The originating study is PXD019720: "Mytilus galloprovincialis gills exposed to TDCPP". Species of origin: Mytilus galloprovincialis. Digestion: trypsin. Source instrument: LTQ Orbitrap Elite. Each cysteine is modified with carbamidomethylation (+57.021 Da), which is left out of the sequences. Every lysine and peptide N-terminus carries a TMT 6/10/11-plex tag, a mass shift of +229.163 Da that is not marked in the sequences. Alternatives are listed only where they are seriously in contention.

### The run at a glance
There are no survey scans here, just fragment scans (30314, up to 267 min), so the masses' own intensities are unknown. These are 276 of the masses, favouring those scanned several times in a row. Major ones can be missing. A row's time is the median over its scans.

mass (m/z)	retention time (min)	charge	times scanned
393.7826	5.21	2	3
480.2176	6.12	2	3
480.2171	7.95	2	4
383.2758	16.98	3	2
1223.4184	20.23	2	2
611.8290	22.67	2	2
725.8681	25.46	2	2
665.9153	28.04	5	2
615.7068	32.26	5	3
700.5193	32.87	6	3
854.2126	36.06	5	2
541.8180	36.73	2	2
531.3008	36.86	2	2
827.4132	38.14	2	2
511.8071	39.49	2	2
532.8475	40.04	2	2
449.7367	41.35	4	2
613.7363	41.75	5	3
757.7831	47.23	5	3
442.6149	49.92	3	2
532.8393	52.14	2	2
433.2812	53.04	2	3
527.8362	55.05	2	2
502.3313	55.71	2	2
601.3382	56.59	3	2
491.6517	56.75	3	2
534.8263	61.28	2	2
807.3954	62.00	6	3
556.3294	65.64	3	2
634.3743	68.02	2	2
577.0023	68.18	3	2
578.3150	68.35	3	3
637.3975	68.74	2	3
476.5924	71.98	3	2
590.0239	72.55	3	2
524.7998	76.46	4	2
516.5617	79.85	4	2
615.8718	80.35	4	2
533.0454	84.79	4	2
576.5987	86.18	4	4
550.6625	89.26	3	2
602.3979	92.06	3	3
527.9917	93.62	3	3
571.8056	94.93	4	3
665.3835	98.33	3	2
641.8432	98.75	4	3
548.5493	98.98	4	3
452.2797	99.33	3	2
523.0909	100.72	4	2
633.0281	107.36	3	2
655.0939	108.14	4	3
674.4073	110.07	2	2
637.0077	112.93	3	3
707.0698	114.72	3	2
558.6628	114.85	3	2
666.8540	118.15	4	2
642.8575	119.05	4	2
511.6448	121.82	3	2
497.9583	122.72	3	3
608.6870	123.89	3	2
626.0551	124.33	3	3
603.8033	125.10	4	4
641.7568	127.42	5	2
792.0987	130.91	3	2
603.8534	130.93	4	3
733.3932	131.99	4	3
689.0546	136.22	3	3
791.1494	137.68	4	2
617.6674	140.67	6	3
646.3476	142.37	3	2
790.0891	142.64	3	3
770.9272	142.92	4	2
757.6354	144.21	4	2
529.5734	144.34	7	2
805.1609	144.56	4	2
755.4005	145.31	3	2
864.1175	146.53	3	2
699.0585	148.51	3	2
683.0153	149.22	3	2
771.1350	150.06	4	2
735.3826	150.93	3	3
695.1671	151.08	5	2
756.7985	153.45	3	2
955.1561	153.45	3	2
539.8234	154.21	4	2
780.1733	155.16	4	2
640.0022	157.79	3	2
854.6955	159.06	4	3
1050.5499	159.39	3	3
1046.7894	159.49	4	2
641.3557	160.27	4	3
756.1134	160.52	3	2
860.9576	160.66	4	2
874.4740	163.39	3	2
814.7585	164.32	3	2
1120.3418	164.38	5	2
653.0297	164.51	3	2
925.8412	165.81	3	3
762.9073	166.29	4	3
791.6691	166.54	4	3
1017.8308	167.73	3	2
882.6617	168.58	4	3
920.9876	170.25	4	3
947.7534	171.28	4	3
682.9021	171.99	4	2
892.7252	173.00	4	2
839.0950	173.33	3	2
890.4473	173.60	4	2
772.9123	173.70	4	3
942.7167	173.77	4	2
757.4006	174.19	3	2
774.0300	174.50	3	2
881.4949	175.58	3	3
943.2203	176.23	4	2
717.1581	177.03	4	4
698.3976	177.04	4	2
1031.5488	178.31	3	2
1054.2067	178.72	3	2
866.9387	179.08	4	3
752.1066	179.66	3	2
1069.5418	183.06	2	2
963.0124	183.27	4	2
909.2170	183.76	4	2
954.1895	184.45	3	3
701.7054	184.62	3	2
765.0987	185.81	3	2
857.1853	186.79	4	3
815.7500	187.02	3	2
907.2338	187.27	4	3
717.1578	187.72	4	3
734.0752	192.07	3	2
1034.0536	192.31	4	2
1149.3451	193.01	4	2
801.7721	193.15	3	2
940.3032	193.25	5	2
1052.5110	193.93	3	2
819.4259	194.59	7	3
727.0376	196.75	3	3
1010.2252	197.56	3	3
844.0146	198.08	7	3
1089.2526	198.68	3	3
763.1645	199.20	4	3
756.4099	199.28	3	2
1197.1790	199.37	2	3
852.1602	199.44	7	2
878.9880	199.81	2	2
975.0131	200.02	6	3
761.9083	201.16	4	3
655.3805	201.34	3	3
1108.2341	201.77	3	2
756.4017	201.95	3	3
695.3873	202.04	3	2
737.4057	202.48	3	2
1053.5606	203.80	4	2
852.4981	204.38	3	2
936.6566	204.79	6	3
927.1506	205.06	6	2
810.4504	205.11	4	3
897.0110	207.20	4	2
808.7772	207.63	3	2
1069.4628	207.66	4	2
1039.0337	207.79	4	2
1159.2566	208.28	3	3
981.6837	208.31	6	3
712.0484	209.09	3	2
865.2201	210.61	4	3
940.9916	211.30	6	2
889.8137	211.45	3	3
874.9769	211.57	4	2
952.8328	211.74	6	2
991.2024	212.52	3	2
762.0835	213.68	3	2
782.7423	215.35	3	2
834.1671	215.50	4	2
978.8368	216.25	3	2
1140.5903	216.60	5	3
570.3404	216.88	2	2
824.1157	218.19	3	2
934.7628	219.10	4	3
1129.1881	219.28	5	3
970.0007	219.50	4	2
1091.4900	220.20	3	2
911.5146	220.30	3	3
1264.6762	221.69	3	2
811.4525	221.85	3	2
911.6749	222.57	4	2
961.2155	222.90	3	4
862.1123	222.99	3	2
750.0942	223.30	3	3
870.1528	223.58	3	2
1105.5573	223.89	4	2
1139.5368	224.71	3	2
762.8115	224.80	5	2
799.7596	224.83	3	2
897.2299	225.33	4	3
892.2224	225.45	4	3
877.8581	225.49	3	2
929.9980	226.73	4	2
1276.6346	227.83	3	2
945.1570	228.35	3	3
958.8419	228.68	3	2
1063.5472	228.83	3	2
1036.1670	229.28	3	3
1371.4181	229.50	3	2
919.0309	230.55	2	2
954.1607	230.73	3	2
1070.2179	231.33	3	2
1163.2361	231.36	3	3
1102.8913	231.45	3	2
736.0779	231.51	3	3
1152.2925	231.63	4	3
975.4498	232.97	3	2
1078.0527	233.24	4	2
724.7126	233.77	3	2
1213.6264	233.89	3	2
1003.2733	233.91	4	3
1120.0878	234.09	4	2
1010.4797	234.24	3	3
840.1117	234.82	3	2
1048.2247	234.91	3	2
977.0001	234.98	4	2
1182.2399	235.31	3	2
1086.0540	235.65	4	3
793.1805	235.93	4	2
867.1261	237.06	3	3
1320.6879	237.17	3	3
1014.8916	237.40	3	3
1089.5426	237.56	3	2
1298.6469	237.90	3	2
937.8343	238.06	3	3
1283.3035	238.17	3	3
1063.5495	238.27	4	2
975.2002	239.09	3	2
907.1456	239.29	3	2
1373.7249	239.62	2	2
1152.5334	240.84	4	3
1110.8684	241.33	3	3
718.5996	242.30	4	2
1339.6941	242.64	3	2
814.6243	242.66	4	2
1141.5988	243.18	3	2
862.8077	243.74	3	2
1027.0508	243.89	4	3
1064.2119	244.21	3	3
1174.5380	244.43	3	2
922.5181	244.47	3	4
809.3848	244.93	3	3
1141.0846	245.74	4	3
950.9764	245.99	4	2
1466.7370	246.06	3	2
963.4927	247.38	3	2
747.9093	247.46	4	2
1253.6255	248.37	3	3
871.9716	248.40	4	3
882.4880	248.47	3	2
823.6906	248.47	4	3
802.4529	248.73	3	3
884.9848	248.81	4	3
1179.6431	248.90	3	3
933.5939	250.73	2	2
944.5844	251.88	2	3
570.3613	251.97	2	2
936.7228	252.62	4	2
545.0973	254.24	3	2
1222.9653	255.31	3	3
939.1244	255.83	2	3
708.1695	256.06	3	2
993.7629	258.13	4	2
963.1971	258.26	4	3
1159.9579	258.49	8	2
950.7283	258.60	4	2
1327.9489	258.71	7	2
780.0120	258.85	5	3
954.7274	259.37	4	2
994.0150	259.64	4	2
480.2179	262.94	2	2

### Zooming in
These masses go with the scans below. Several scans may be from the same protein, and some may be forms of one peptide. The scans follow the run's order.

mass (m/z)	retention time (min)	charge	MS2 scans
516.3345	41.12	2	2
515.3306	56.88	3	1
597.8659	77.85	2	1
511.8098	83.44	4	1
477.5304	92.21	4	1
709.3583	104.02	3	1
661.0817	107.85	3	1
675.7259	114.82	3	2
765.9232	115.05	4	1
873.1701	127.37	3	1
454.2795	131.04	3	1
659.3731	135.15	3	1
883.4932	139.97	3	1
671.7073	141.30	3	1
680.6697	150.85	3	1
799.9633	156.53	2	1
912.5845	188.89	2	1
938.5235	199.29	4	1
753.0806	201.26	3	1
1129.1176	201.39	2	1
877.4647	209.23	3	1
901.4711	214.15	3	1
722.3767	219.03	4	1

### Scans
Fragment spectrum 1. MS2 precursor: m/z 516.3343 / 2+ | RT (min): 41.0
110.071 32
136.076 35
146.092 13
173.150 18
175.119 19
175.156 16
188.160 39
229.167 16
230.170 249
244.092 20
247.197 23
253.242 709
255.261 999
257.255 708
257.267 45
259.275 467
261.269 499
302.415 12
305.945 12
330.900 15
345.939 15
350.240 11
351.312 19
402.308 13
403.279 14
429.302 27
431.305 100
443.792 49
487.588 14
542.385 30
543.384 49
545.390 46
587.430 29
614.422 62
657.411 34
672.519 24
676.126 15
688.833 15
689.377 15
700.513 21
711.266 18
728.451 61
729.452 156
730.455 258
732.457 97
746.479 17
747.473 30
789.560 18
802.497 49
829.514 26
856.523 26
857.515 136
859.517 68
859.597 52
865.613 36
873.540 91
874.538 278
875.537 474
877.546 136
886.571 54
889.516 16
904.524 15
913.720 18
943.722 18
Candidate: no peptide assigned

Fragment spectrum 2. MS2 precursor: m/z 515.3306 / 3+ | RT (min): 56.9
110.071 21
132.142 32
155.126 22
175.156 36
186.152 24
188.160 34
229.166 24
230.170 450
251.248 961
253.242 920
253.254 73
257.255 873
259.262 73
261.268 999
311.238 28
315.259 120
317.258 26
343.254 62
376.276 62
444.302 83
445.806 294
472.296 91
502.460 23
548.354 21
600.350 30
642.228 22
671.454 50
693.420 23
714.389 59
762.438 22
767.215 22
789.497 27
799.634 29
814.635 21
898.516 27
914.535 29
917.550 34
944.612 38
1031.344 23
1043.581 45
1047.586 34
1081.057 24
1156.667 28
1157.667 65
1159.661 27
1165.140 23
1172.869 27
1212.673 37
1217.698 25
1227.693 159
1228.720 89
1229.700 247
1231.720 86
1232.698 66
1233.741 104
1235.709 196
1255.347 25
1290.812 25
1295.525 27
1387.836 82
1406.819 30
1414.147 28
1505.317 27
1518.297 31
Candidate: IEQGGPKK (90%)
From: KH domain-containing, RNA-binding, signal transduction-associated protein 2 (MGAL_10B024109, A0A8B6BSC1)
Assignments: 230.170 cleaved tag; 315.259 a1; 343.254 b1; 376.276 y1; 444.302 y4^2+; 472.296 b2; 600.350 b3; 714.389 b5; 944.612 y5

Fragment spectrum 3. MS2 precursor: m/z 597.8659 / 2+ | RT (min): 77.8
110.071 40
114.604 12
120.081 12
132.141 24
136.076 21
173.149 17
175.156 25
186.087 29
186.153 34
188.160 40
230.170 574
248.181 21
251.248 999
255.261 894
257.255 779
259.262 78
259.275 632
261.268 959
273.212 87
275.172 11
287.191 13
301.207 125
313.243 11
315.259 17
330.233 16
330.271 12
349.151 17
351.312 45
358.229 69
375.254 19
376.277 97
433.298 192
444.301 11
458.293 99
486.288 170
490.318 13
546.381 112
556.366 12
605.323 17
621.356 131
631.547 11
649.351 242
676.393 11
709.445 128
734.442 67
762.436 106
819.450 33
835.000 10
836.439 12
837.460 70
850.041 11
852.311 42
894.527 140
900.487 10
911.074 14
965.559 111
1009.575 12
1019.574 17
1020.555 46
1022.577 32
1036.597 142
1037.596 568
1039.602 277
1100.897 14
Candidate: AGQYIGK (99%)
From: Na(+)/H(+) exchange regulatory cofactor NHE-RF1 (MGAL_10B090183, A0A8B6EU84)
Assignments: 136.076 imm Y; 230.170 cleaved tag; 273.212 a1; 301.207 b1; 330.233 a2; 358.229 b2; 376.277 y1; 433.298 y2; 458.293 a3; 486.288 b3; 546.381 y3; 621.356 a4; 649.351 b4; 709.445 y4; 734.442 a5; 762.436 b5; 819.450 b6; 894.527 y6

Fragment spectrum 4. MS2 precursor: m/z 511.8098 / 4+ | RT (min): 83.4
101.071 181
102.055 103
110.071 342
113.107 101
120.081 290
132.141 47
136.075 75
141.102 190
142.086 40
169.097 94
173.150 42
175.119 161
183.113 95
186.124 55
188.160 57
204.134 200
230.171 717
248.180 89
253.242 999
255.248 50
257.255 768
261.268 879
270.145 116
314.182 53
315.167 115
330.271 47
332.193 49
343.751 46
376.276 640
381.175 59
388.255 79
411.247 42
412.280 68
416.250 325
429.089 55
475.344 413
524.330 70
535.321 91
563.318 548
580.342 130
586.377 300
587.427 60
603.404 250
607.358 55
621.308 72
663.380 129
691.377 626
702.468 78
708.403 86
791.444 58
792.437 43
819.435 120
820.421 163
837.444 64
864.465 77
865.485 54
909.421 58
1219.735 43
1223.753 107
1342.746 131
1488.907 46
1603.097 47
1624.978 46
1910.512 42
Candidate: KVHFNEEVQVK (99%)
From: Signal transducing adaptor molecule (MGAL_10B079229, A0A8B6E4U7)
Assignments: 101.071 imm Q; 102.055 imm E; 110.071 imm H; 120.081 imm F; 230.171 cleaved tag; 343.751 b2^2+; 376.276 y1; 412.280 b3^2+; 475.344 y2; 586.377 y3-17; 587.427 b1; 603.404 y3; 607.358 b6^2+; 702.468 y4; 1342.746 b7

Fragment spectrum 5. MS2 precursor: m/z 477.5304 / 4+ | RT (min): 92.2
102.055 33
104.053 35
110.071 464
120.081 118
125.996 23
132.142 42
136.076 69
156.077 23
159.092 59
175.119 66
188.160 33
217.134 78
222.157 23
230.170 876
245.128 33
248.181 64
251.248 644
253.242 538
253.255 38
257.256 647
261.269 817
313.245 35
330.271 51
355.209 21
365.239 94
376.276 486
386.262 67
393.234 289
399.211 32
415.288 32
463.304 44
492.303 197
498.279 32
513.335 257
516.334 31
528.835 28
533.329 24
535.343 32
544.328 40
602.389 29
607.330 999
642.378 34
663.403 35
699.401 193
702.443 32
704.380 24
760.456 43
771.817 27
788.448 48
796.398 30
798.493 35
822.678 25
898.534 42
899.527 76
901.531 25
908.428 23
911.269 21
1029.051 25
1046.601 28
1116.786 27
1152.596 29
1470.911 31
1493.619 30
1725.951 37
Candidate: YVDPFKGEHK (99%)
From: Glutathione S-transferase (MGAL_10B047870, A0A8B6H6E0)
Assignments: 102.055 imm E; 110.071 imm H; 120.081 imm F; 136.076 imm Y; 230.170 cleaved tag; 365.239 a1; 376.276 y1; 393.234 b1; 492.303 b2; 513.335 y2; 528.835 y5^2+; 544.328 internal KGE; 602.389 internal PFK; 607.330 b3; 642.378 y3; 699.401 y4; 704.380 b4; 788.448 internal PFKGE

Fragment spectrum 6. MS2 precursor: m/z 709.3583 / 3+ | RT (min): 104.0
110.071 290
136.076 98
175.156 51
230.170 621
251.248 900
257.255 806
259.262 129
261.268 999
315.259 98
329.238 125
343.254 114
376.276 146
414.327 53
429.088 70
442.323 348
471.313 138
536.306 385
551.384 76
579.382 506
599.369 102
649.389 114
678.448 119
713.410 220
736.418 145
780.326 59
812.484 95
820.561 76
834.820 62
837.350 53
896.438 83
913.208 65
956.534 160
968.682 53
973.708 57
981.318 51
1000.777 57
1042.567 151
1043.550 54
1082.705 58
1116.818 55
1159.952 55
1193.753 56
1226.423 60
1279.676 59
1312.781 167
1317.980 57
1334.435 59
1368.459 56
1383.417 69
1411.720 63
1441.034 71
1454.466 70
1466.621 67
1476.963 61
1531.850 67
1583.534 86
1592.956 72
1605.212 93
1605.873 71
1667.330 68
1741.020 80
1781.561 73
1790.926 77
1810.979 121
Candidate: VLHVYDCNCSICK (99%)
From: CENP-V/GFA domain-containing protein (MGAL_10B050725, A0A8B6H4M9)
Assignments: 110.071 imm H; 136.076 imm Y; 230.170 cleaved tag; 329.238 b1; 376.276 y1; 414.327 a2; 442.323 b2; 536.306 y2; 551.384 a3; 579.382 b3; 649.389 y3; 678.448 b4; 736.418 y4; 956.534 b6

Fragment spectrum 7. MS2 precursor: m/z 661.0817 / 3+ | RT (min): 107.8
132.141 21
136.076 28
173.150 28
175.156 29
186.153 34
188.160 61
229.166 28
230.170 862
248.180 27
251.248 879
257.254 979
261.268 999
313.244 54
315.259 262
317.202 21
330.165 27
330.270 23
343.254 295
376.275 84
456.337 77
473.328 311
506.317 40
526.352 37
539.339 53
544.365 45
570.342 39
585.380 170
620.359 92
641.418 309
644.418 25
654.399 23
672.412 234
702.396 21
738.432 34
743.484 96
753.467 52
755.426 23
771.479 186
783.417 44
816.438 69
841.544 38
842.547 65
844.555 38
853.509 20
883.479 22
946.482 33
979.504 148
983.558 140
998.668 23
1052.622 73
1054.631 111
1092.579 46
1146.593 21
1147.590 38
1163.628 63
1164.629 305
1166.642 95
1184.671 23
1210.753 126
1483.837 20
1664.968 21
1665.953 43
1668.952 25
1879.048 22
Candidate: IIESVPDKPAPK (99%)
From: Leucine-rich repeat-containing protein 16 (MGAL_10B003826, A0A8B6BI20)
Assignments: 230.170 cleaved tag; 315.259 a1; 330.165 internal IES; 343.254 b1; 376.275 y1; 456.337 b2; 473.328 y2; 526.352 y3-18; 544.365 y3; 570.342 internal PDK; 585.380 b3; 641.418 y4; 644.418 a4; 654.399 b4-18; 672.412 b4; 738.432 internal PDKPA; 743.484 a5; 753.467 b5-18; 771.479 b5; 983.558 b7; 998.668 y5; 1210.753 y7

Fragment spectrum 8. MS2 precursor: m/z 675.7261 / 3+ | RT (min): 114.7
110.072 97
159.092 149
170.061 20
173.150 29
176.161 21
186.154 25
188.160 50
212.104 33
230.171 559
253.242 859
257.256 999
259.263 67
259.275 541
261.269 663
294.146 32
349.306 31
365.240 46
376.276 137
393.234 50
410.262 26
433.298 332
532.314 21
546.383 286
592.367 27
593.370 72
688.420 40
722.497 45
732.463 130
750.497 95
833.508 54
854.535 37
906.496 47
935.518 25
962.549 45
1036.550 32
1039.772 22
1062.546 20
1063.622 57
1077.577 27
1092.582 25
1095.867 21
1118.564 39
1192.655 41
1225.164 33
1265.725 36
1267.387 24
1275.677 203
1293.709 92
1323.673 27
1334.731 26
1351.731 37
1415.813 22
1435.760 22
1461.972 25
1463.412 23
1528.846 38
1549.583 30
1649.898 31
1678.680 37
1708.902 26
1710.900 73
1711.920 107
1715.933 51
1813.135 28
Candidate: YKPTDETWIGK (99%)
From: Uncharacterized protein (MGAL_10B015146, A0A8B6CXK0)
Assignments: 159.092 imm W; 230.171 cleaved tag; 365.240 a1; 376.276 y1; 393.234 b1; 433.298 y2; 532.314 b5^2+; 546.383 y3; 722.497 a2; 732.463 y4; 750.497 b2; 833.508 y5; 962.549 y6; 1063.622 b5; 1077.577 y7; 1192.655 b6; 1275.677 y9; 1293.709 b7; 1649.898 b10

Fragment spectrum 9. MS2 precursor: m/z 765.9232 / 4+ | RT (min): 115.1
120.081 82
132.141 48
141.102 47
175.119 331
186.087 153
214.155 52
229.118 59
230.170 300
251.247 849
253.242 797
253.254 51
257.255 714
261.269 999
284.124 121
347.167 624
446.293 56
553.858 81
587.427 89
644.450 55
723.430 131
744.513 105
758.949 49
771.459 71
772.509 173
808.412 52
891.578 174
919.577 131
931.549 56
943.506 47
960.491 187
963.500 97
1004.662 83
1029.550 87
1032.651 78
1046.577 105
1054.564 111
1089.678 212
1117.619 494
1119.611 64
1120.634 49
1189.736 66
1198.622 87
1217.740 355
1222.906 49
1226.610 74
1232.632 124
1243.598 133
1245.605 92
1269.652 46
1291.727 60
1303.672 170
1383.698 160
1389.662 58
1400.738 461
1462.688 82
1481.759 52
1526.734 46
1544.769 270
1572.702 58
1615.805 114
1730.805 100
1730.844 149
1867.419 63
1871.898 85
Candidate: KGQFIGQIDAGSPADAGGLKDGDR (99%)
From: Na(+)/H(+) exchange regulatory cofactor NHE-RF1 (MGAL_10B090183, A0A8B6EU84)
Assignments: 120.081 imm F; 175.119 y1; 186.087 internal GQ; 229.118 internal ID; 230.170 cleaved tag; 284.124 internal PAD; 347.167 y3; 587.427 b1; 644.450 b2; 723.430 b9^2+; 744.513 a3; 758.949 b10^2+; 772.509 b3; 808.412 y15^2+; 891.578 a4; 919.577 b4; 1004.662 a5; 1029.550 y8-17; 1032.651 b5; 1046.577 y8; 1089.678 b6; 1117.619 y9; 1217.740 b7; 1232.632 y10; 1291.727 b20-17^2+; 1303.672 y11; 1383.698 y12-17; 1400.738 y12; 1544.769 y14; 1615.805 y15; 1730.844 y16

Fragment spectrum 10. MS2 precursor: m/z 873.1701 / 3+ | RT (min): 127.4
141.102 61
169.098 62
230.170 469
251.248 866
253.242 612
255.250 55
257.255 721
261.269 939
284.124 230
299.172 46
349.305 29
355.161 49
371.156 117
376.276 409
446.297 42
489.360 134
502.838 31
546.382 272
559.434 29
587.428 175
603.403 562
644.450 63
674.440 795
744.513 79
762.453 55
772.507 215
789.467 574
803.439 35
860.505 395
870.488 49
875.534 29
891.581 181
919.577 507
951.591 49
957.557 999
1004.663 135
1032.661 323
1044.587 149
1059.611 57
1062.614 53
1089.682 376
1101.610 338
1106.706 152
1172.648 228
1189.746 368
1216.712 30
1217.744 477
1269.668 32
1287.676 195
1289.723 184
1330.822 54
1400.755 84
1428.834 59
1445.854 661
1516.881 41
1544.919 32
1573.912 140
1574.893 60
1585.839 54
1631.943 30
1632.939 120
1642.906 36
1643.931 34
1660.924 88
Compared with scan 9, the neutral mass is about 443.18 Da lighter. The peaks in common include that scan's b1, b2, b3, b4, b5, b6 and b7. Moved by the same mass: that scan's y8 to 603.403 (y4 here), y9 to 674.440 (y5 here), y10 to 789.467 (y6 here), y11 to 860.505 (y7 here), y12 to 957.557 (y8 here).
Candidate: KGQFIGQIDAGSPADAGGLK (99%)
From: Na(+)/H(+) exchange regulatory cofactor NHE-RF1 (MGAL_10B090183, A0A8B6EU84)
Assignments: 141.102 internal PA-28; 169.098 internal PA; 230.170 cleaved tag; 284.124 internal PAD; 299.172 internal IGQ; 355.161 internal PADA; 371.156 internal SPAD; 376.276 y1; 489.360 y2; 546.382 y3; 559.434 a1; 587.428 b1; 603.403 y4; 644.450 b2; 674.440 y5; 744.513 a3; 772.507 b3; 789.467 y6; 860.505 y7; 870.488 b13-18^2+; 891.581 a4; 919.577 b4; 957.557 y8; 1004.663 a5; 1032.661 b5; 1044.587 y9; 1089.682 b6; 1101.610 y10; 1172.648 y11; 1189.746 a7; 1217.744 b7; 1269.668 y12-18; 1287.676 y12; 1330.822 b8; 1400.755 y13; 1428.834 b9-17; 1445.854 b9; 1516.881 b10; 1573.912 b11; 1585.839 y15; 1643.931 b12-17

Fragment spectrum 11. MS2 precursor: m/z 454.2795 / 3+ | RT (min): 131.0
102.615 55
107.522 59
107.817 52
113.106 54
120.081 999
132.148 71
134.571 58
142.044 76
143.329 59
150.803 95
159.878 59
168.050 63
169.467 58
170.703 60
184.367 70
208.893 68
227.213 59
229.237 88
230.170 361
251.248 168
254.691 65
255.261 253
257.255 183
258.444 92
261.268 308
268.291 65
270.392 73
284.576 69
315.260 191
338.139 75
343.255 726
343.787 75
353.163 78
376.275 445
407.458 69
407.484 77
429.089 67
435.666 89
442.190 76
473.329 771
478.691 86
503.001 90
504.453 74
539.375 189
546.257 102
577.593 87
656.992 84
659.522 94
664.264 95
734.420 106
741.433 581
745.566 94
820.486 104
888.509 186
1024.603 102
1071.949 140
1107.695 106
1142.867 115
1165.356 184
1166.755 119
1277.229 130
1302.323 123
Candidate: IPVSDFPK (95%)
From: KH domain-containing, RNA-binding, signal transduction-associated protein 2 (MGAL_10B024109, A0A8B6BSC1)
Assignments: 120.081 imm F; 230.170 cleaved tag; 315.260 a1; 343.255 b1; 376.275 y1; 473.329 y2; 539.375 b3; 546.257 internal PVSDF; 741.433 b5; 888.509 b6

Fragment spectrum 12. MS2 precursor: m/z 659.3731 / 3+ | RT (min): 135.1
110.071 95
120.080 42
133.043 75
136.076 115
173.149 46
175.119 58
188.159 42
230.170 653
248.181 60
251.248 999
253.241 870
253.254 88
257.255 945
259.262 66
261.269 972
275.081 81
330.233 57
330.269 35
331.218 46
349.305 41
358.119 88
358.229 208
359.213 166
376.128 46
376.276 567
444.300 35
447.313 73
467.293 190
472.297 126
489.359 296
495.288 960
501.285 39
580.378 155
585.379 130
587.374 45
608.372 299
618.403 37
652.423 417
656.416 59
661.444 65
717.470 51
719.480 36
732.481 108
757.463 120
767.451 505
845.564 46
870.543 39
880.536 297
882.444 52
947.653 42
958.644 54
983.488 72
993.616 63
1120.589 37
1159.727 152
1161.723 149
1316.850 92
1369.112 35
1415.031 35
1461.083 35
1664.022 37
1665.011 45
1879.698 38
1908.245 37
Candidate: GAHICNTLIDYIK (99%)
From: threonine--tRNA ligase (MGAL_10B042601, A0A8B6C556)
Assignments: 110.071 imm H; 133.043 imm C(cam); 136.076 imm Y; 230.170 cleaved tag; 330.233 a2; 358.119 internal CNT-18; 358.229 b2; 376.128 internal CNT; 376.276 y1; 467.293 a3; 489.359 y2; 495.288 b3; 580.378 a4; 608.372 b4; 652.423 y3; 767.451 y4; 880.536 y5; 882.444 b6; 983.488 b7; 993.616 y6

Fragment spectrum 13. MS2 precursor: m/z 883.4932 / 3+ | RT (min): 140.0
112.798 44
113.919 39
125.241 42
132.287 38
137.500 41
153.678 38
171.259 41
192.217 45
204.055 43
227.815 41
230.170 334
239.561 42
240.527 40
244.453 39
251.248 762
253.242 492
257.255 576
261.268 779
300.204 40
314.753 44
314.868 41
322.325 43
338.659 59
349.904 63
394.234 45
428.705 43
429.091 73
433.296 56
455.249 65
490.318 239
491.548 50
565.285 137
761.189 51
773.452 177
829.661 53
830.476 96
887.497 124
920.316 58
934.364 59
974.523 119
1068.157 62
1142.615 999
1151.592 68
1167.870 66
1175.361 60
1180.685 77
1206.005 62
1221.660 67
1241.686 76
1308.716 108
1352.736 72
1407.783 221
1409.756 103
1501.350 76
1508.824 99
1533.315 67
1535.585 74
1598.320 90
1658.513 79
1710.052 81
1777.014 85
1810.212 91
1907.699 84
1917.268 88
Candidate: YGDGSLKEVVPASGGPWGGK (99%)
From: Heat shock 70 kDa protein (MGAL_10B050492, A0A8B6ET28)
Assignments: 230.170 cleaved tag; 433.296 y2; 490.318 y3; 565.285 b3; 773.452 y5; 830.476 y6; 887.497 y7; 974.523 y8; 1142.615 y10; 1241.686 y11; 1308.716 b8; 1407.783 b9

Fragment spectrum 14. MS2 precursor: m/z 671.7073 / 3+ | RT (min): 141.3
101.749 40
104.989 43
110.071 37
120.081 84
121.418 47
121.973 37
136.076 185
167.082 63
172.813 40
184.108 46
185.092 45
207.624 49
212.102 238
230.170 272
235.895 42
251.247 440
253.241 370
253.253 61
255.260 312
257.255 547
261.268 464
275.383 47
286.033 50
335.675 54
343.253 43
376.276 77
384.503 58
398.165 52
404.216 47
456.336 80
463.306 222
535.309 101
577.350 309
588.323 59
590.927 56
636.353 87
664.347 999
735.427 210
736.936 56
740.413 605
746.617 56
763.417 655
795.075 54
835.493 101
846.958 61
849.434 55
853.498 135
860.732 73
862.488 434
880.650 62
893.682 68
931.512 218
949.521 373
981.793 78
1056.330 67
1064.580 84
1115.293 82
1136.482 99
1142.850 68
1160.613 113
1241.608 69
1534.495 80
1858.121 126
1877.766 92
Candidate: GFTEVVSPNIYNSK (99%)
From: threonine--tRNA ligase (MGAL_10B042601, A0A8B6C556)
Assignments: 120.081 imm F; 136.076 imm Y; 167.082 internal SP-18; 184.108 internal PN-28; 185.092 internal SP; 212.102 internal PN; 230.170 cleaved tag; 376.276 y1; 463.306 y2; 535.309 b3; 577.350 y3; 636.353 a4; 664.347 b4; 735.427 a5; 740.413 y4; 763.417 b5; 835.493 y5-18; 853.498 y5; 862.488 b6; 931.512 b7-18; 949.521 b7; 1064.580 y7; 1160.613 b9

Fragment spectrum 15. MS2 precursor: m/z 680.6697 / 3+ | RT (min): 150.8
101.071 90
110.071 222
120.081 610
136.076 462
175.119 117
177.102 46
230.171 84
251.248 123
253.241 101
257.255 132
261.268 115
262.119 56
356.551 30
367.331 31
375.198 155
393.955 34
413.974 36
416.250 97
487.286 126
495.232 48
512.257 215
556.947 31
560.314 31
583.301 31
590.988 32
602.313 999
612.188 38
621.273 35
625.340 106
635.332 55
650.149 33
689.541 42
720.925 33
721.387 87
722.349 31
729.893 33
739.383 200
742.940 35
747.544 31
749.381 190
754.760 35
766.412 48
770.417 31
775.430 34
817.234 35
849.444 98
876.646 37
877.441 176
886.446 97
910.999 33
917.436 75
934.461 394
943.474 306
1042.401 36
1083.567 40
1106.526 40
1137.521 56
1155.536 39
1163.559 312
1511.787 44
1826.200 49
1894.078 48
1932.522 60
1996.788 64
Candidate: WADFQGYGFNLHAER (99%)
From: Na(+)/H(+) exchange regulatory cofactor NHE-RF1 (MGAL_10B090183, A0A8B6EU84)
Assignments: 101.071 imm Q; 110.071 imm H; 120.081 imm F; 136.076 imm Y; 175.119 y1; 230.171 cleaved tag; 262.119 internal FN; 375.198 y3; 416.250 b1; 487.286 b2; 495.232 y4-17; 512.257 y4; 602.313 b3; 625.340 y5; 721.387 a4; 739.383 y6; 749.381 b4; 849.444 a5; 877.441 b5; 886.446 y7; 917.436 b6-17; 934.461 b6; 943.474 y8; 1137.521 b8-17; 1163.559 y10

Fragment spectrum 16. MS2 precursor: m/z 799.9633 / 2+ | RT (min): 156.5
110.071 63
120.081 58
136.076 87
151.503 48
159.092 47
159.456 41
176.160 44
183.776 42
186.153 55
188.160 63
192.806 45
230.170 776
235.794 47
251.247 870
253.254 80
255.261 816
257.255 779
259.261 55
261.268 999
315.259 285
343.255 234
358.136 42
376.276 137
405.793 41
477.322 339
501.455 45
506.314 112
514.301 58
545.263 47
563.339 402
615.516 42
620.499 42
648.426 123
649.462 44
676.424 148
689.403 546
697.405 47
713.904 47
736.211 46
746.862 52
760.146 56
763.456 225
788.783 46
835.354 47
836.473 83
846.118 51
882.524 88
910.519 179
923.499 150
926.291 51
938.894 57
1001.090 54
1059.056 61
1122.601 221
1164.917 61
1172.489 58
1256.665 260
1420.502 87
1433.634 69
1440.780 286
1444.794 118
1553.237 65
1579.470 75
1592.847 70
Candidate: IYGISFPDTK (99%)
From: threonine--tRNA ligase (MGAL_10B042601, A0A8B6C556)
Assignments: 120.081 imm F; 136.076 imm Y; 230.170 cleaved tag; 315.259 a1; 343.255 b1; 376.276 y1; 477.322 y2; 506.314 b2; 563.339 b3; 648.426 a4; 676.424 b4; 689.403 y4; 763.456 b5; 836.473 y5; 882.524 a6; 910.519 b6; 923.499 y6; 1122.601 b8; 1256.665 y9

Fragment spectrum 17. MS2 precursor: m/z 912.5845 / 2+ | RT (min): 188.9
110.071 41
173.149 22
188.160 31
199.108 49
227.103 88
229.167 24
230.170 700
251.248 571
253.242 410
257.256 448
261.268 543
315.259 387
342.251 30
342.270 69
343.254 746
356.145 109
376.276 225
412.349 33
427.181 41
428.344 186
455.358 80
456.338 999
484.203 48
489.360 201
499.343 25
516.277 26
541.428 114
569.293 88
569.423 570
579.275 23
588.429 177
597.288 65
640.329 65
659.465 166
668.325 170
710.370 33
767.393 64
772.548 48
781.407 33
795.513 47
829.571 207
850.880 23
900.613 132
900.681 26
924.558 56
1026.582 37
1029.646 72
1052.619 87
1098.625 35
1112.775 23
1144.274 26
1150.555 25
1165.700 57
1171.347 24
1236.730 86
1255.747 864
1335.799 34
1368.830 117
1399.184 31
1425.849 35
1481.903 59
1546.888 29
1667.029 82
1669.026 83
Candidate: IIIPEEAGLAVLK (65%); or LIIPEEAGLAVLK (35%)
From: Heat shock 70 kDa protein (MGAL_10B050492, A0A8B6ET28)
Assignments (first sequence): 199.108 internal PE-28; 227.103 internal PE; 230.170 cleaved tag; 315.259 a1; 343.254 b1; 356.145 internal PEE; 376.276 y1; 427.181 internal PEEA; 428.344 a2; 456.338 b2; 484.203 internal PEEAG; 489.360 y2; 541.428 a3; 569.423 b3; 588.429 y3; 597.288 internal PEEAGL; 659.465 y4; 772.548 y5; 795.513 b5; 829.571 y6; 900.613 y7; 924.558 b6; 1029.646 y8; 1052.619 b8; 1165.700 b9; 1236.730 b10; 1255.747 y10; 1335.799 b11; 1368.830 y11; 1481.903 y12

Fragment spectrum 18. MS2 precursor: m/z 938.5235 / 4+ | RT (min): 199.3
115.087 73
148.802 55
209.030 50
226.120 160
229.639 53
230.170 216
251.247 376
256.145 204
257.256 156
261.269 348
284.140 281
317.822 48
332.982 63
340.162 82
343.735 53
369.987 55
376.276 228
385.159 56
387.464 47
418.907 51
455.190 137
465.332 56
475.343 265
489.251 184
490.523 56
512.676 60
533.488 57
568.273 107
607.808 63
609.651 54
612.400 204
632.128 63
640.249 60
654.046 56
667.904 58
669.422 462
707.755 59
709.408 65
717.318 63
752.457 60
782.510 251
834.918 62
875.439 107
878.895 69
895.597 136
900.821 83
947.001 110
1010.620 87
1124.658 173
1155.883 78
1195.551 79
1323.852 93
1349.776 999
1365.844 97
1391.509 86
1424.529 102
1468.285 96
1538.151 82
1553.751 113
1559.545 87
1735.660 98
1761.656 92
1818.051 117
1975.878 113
Candidate: SGDYEKEDGNILLLPWLPQNDLLGHVK (90%)
From: UDP-glucuronosyltransferase (MGAL_10B065556, A0A8B6BL29)
Assignments: 230.170 cleaved tag; 340.162 internal PQN; 376.276 y1; 455.190 internal PQND; 475.343 y2; 489.251 b3; 568.273 internal PQNDL; 612.400 y3; 669.422 y4; 782.510 y5; 895.597 y6; 947.001 b13^2+; 1010.620 y7; 1124.658 y8; 1349.776 y10; 1553.751 b10

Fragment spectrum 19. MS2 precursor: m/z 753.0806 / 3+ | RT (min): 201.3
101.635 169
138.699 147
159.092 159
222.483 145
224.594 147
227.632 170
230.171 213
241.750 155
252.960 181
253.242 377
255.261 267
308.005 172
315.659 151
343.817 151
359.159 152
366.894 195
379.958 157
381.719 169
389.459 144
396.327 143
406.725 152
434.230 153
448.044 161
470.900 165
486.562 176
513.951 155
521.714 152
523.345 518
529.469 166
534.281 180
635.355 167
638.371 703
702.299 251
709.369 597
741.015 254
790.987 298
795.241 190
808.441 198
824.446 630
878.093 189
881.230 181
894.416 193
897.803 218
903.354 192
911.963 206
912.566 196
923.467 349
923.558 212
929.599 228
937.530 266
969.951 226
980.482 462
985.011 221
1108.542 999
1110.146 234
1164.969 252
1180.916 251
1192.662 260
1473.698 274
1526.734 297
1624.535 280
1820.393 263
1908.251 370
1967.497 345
Candidate: FSTSGVDGQVIIWDFK (99%)
From: Actin related protein 2/3 complex, subunit 1A/1B (MGAL_10B050807, A0A8B6CYR1)
Assignments: 159.092 imm W; 230.171 cleaved tag; 523.345 y2; 638.371 y3; 709.369 b5; 808.441 b6; 824.446 y4; 923.467 b7; 937.530 y5; 980.482 b8; 1108.542 b9

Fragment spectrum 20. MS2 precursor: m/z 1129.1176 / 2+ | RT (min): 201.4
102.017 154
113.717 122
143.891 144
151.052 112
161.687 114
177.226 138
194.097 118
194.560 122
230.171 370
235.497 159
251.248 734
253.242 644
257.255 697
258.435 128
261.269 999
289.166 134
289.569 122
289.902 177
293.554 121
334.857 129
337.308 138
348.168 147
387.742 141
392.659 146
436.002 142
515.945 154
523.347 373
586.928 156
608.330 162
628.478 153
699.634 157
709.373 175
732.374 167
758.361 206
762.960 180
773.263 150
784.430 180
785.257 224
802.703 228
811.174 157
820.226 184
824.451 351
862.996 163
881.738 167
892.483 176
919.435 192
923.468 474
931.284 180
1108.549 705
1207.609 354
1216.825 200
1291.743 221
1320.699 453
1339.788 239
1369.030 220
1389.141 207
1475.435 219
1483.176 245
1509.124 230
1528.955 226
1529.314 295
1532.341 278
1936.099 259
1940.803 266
Same neutral mass as scan 19, at another charge and at about the same time. Shared peaks include scan 19's b5, b7, b9, y2 and y4.
Candidate: FSTSGVDGQVIIWDFK (90%)
From: Actin related protein 2/3 complex, subunit 1A/1B (MGAL_10B050807, A0A8B6CYR1)
Assignments: 230.171 cleaved tag; 523.347 y2; 709.373 b5; 824.451 y4; 923.468 b7; 1108.549 b9; 1207.609 b10; 1320.699 b11

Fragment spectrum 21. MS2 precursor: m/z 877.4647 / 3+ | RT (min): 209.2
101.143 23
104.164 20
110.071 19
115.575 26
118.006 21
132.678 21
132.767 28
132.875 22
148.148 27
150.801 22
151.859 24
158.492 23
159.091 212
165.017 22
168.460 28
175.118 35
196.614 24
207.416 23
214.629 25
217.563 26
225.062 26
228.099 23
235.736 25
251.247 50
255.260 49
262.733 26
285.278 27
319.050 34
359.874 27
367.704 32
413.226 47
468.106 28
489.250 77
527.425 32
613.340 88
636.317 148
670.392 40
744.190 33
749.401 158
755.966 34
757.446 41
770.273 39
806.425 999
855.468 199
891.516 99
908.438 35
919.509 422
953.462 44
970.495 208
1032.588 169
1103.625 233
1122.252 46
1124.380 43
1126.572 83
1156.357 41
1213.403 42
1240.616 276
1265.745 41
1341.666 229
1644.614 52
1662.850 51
Candidate: GSDFLGILAWTNGVDLETVHTR (99%)
From: Uncharacterized protein (AM593_04984, A0A3R5Q1G5)
Assignments: 110.071 imm H; 159.091 imm W; 175.118 y1; 413.226 y3; 489.250 b3; 613.340 y5; 636.317 b4; 749.401 b5; 806.425 b6; 855.468 y7; 891.516 a7; 919.509 b7; 953.462 y8-17; 970.495 y8; 1032.588 b8; 1103.625 b9; 1126.572 y10; 1240.616 y11; 1341.666 y12

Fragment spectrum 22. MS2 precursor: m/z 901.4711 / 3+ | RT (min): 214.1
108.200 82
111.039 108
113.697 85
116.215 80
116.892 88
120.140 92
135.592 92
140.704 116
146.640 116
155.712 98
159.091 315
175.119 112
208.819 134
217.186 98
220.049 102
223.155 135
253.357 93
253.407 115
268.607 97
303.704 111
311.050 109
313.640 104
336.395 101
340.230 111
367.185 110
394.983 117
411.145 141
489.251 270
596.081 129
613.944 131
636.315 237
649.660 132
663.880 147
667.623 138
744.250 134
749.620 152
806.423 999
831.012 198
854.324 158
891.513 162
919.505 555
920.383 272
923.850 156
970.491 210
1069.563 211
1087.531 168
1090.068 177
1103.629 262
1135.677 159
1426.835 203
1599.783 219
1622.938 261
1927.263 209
Candidate: GSDFLGILAWTNEVDLETVHTR (90%)
From: a variant or close relative of Uncharacterized protein (AM593_04984, A0A3R5Q1G5)
Assignments: 159.091 imm W; 175.119 y1; 489.251 b3; 636.315 b4; 806.423 b6; 891.513 a7; 919.505 b7; 970.491 y8; 1069.563 y9; 1103.629 b9; 1599.783 y13

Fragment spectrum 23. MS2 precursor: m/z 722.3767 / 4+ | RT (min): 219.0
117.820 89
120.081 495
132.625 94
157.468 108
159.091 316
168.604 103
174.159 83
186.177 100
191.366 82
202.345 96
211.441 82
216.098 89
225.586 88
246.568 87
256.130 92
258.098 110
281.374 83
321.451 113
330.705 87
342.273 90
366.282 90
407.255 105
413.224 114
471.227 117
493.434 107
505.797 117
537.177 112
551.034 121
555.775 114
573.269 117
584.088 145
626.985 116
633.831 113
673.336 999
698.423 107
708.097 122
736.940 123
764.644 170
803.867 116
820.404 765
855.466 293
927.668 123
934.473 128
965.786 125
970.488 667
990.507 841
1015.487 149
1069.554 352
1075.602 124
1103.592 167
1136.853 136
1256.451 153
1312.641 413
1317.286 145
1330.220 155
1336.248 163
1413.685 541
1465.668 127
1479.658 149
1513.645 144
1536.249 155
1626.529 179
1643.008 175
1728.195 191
Compared with scan 22, the neutral mass is about 184.09 Da heavier. The peaks in common include that scan's y8 and y9. Moved by the same mass: scan 22's b3 to 673.336 (b5 here), b4 to 820.404 (b6 here), b6 to 990.507 (b8 here), b7 to 1103.592 (b9 here).
Candidate: SPGSDFLGILAWTNEVDLETVHTR (90%)
From: a variant or close relative of Uncharacterized protein (AM593_04984, A0A3R5Q1G5)
Assignments: 120.081 imm F; 159.091 imm W; 216.098 internal TN; 413.224 y3; 673.336 b5; 820.404 b6; 855.466 y7; 970.488 y8; 990.507 b8; 1069.554 y9; 1075.602 a9; 1103.592 b9; 1312.641 y11; 1413.685 y12

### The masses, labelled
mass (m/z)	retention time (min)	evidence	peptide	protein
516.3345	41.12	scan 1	unlabelled	-
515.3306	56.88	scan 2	IEQGGPKK	KH domain-containing, RNA-binding, signal transduction-associated protein 2 (A0A8B6BSC1)
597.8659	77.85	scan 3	AGQYIGK	Na(+)/H(+) exchange regulatory cofactor NHE-RF1 (A0A8B6EU84)
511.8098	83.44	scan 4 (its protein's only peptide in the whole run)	KVHFNEEVQVK	Signal transducing adaptor molecule (A0A8B6E4U7) (rests on one peptide)
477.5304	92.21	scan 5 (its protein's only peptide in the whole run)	YVDPFKGEHK	Glutathione S-transferase (A0A8B6H6E0) (rests on one peptide)
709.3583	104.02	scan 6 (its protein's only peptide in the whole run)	VLHVYDCNCSICK	CENP-V/GFA domain-containing protein (A0A8B6H4M9) (rests on one peptide)
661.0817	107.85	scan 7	IIESVPDKPAPK	Leucine-rich repeat-containing protein 16 (A0A8B6BI20)
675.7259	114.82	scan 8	YKPTDETWIGK	Uncharacterized protein (A0A8B6CXK0)
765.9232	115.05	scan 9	KGQFIGQIDAGSPADAGGLKDGDR	Na(+)/H(+) exchange regulatory cofactor NHE-RF1 (A0A8B6EU84)
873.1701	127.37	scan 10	KGQFIGQIDAGSPADAGGLK	Na(+)/H(+) exchange regulatory cofactor NHE-RF1 (A0A8B6EU84)
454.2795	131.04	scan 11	IPVSDFPK	KH domain-containing, RNA-binding, signal transduction-associated protein 2 (A0A8B6BSC1)
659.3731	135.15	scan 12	GAHICNTLIDYIK	threonine--tRNA ligase (A0A8B6C556)
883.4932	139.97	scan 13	YGDGSLKEVVPASGGPWGGK	Heat shock 70 kDa protein (A0A8B6ET28)
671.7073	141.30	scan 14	GFTEVVSPNIYNSK	threonine--tRNA ligase (A0A8B6C556)
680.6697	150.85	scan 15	WADFQGYGFNLHAER	Na(+)/H(+) exchange regulatory cofactor NHE-RF1 (A0A8B6EU84)
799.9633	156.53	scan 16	IYGISFPDTK	threonine--tRNA ligase (A0A8B6C556)
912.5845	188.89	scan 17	IIIPEEAGLAVLK (I or L uncertain)	Heat shock 70 kDa protein (A0A8B6ET28)
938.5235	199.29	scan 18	SGDYEKEDGNILLLPWLPQNDLLGHVK	UDP-glucuronosyltransferase (A0A8B6BL29)
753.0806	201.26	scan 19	FSTSGVDGQVIIWDFK	Actin related protein 2/3 complex, subunit 1A/1B (A0A8B6CYR1)
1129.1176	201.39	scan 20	FSTSGVDGQVIIWDFK	Actin related protein 2/3 complex, subunit 1A/1B (A0A8B6CYR1)
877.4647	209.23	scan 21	GSDFLGILAWTNGVDLETVHTR	Uncharacterized protein (A0A3R5Q1G5)
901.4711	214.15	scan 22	GSDFLGILAWTNEVDLETVHTR	a variant or close relative of Uncharacterized protein (A0A3R5Q1G5)
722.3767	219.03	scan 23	SPGSDFLGILAWTNEVDLETVHTR	a variant or close relative of Uncharacterized protein (A0A3R5Q1G5)

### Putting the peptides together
- Scans 2 and 11: 2 peptides of KH domain-containing, RNA-binding, signal transduction-associated protein 2 (MGAL_10B024109, A0A8B6BSC1). These scans cover residues 91-98 and 119-126 of its 411 residues.
- Scans 3, 9, 10 and 15: 4 peptides of Na(+)/H(+) exchange regulatory cofactor NHE-RF1 (MGAL_10B090183, A0A8B6EU84). These scans cover residues 35-41, 342-356 and 359-382 of its 531 residues.
- Scans 12, 14 and 16: 3 peptides of threonine--tRNA ligase (MGAL_10B042601, A0A8B6C556). These scans cover residues 303-312, 355-367 and 374-387 of its 728 residues.
- Scans 13 and 17: 2 peptides of Heat shock 70 kDa protein (MGAL_10B050492, A0A8B6ET28). These scans cover residues 239-258 and 412-424 of its 578 residues.
- Scans 21, 22 and 23: 3 peptides of Uncharacterized protein (AM593_04984, A0A3R5Q1G5) or of its close relatives.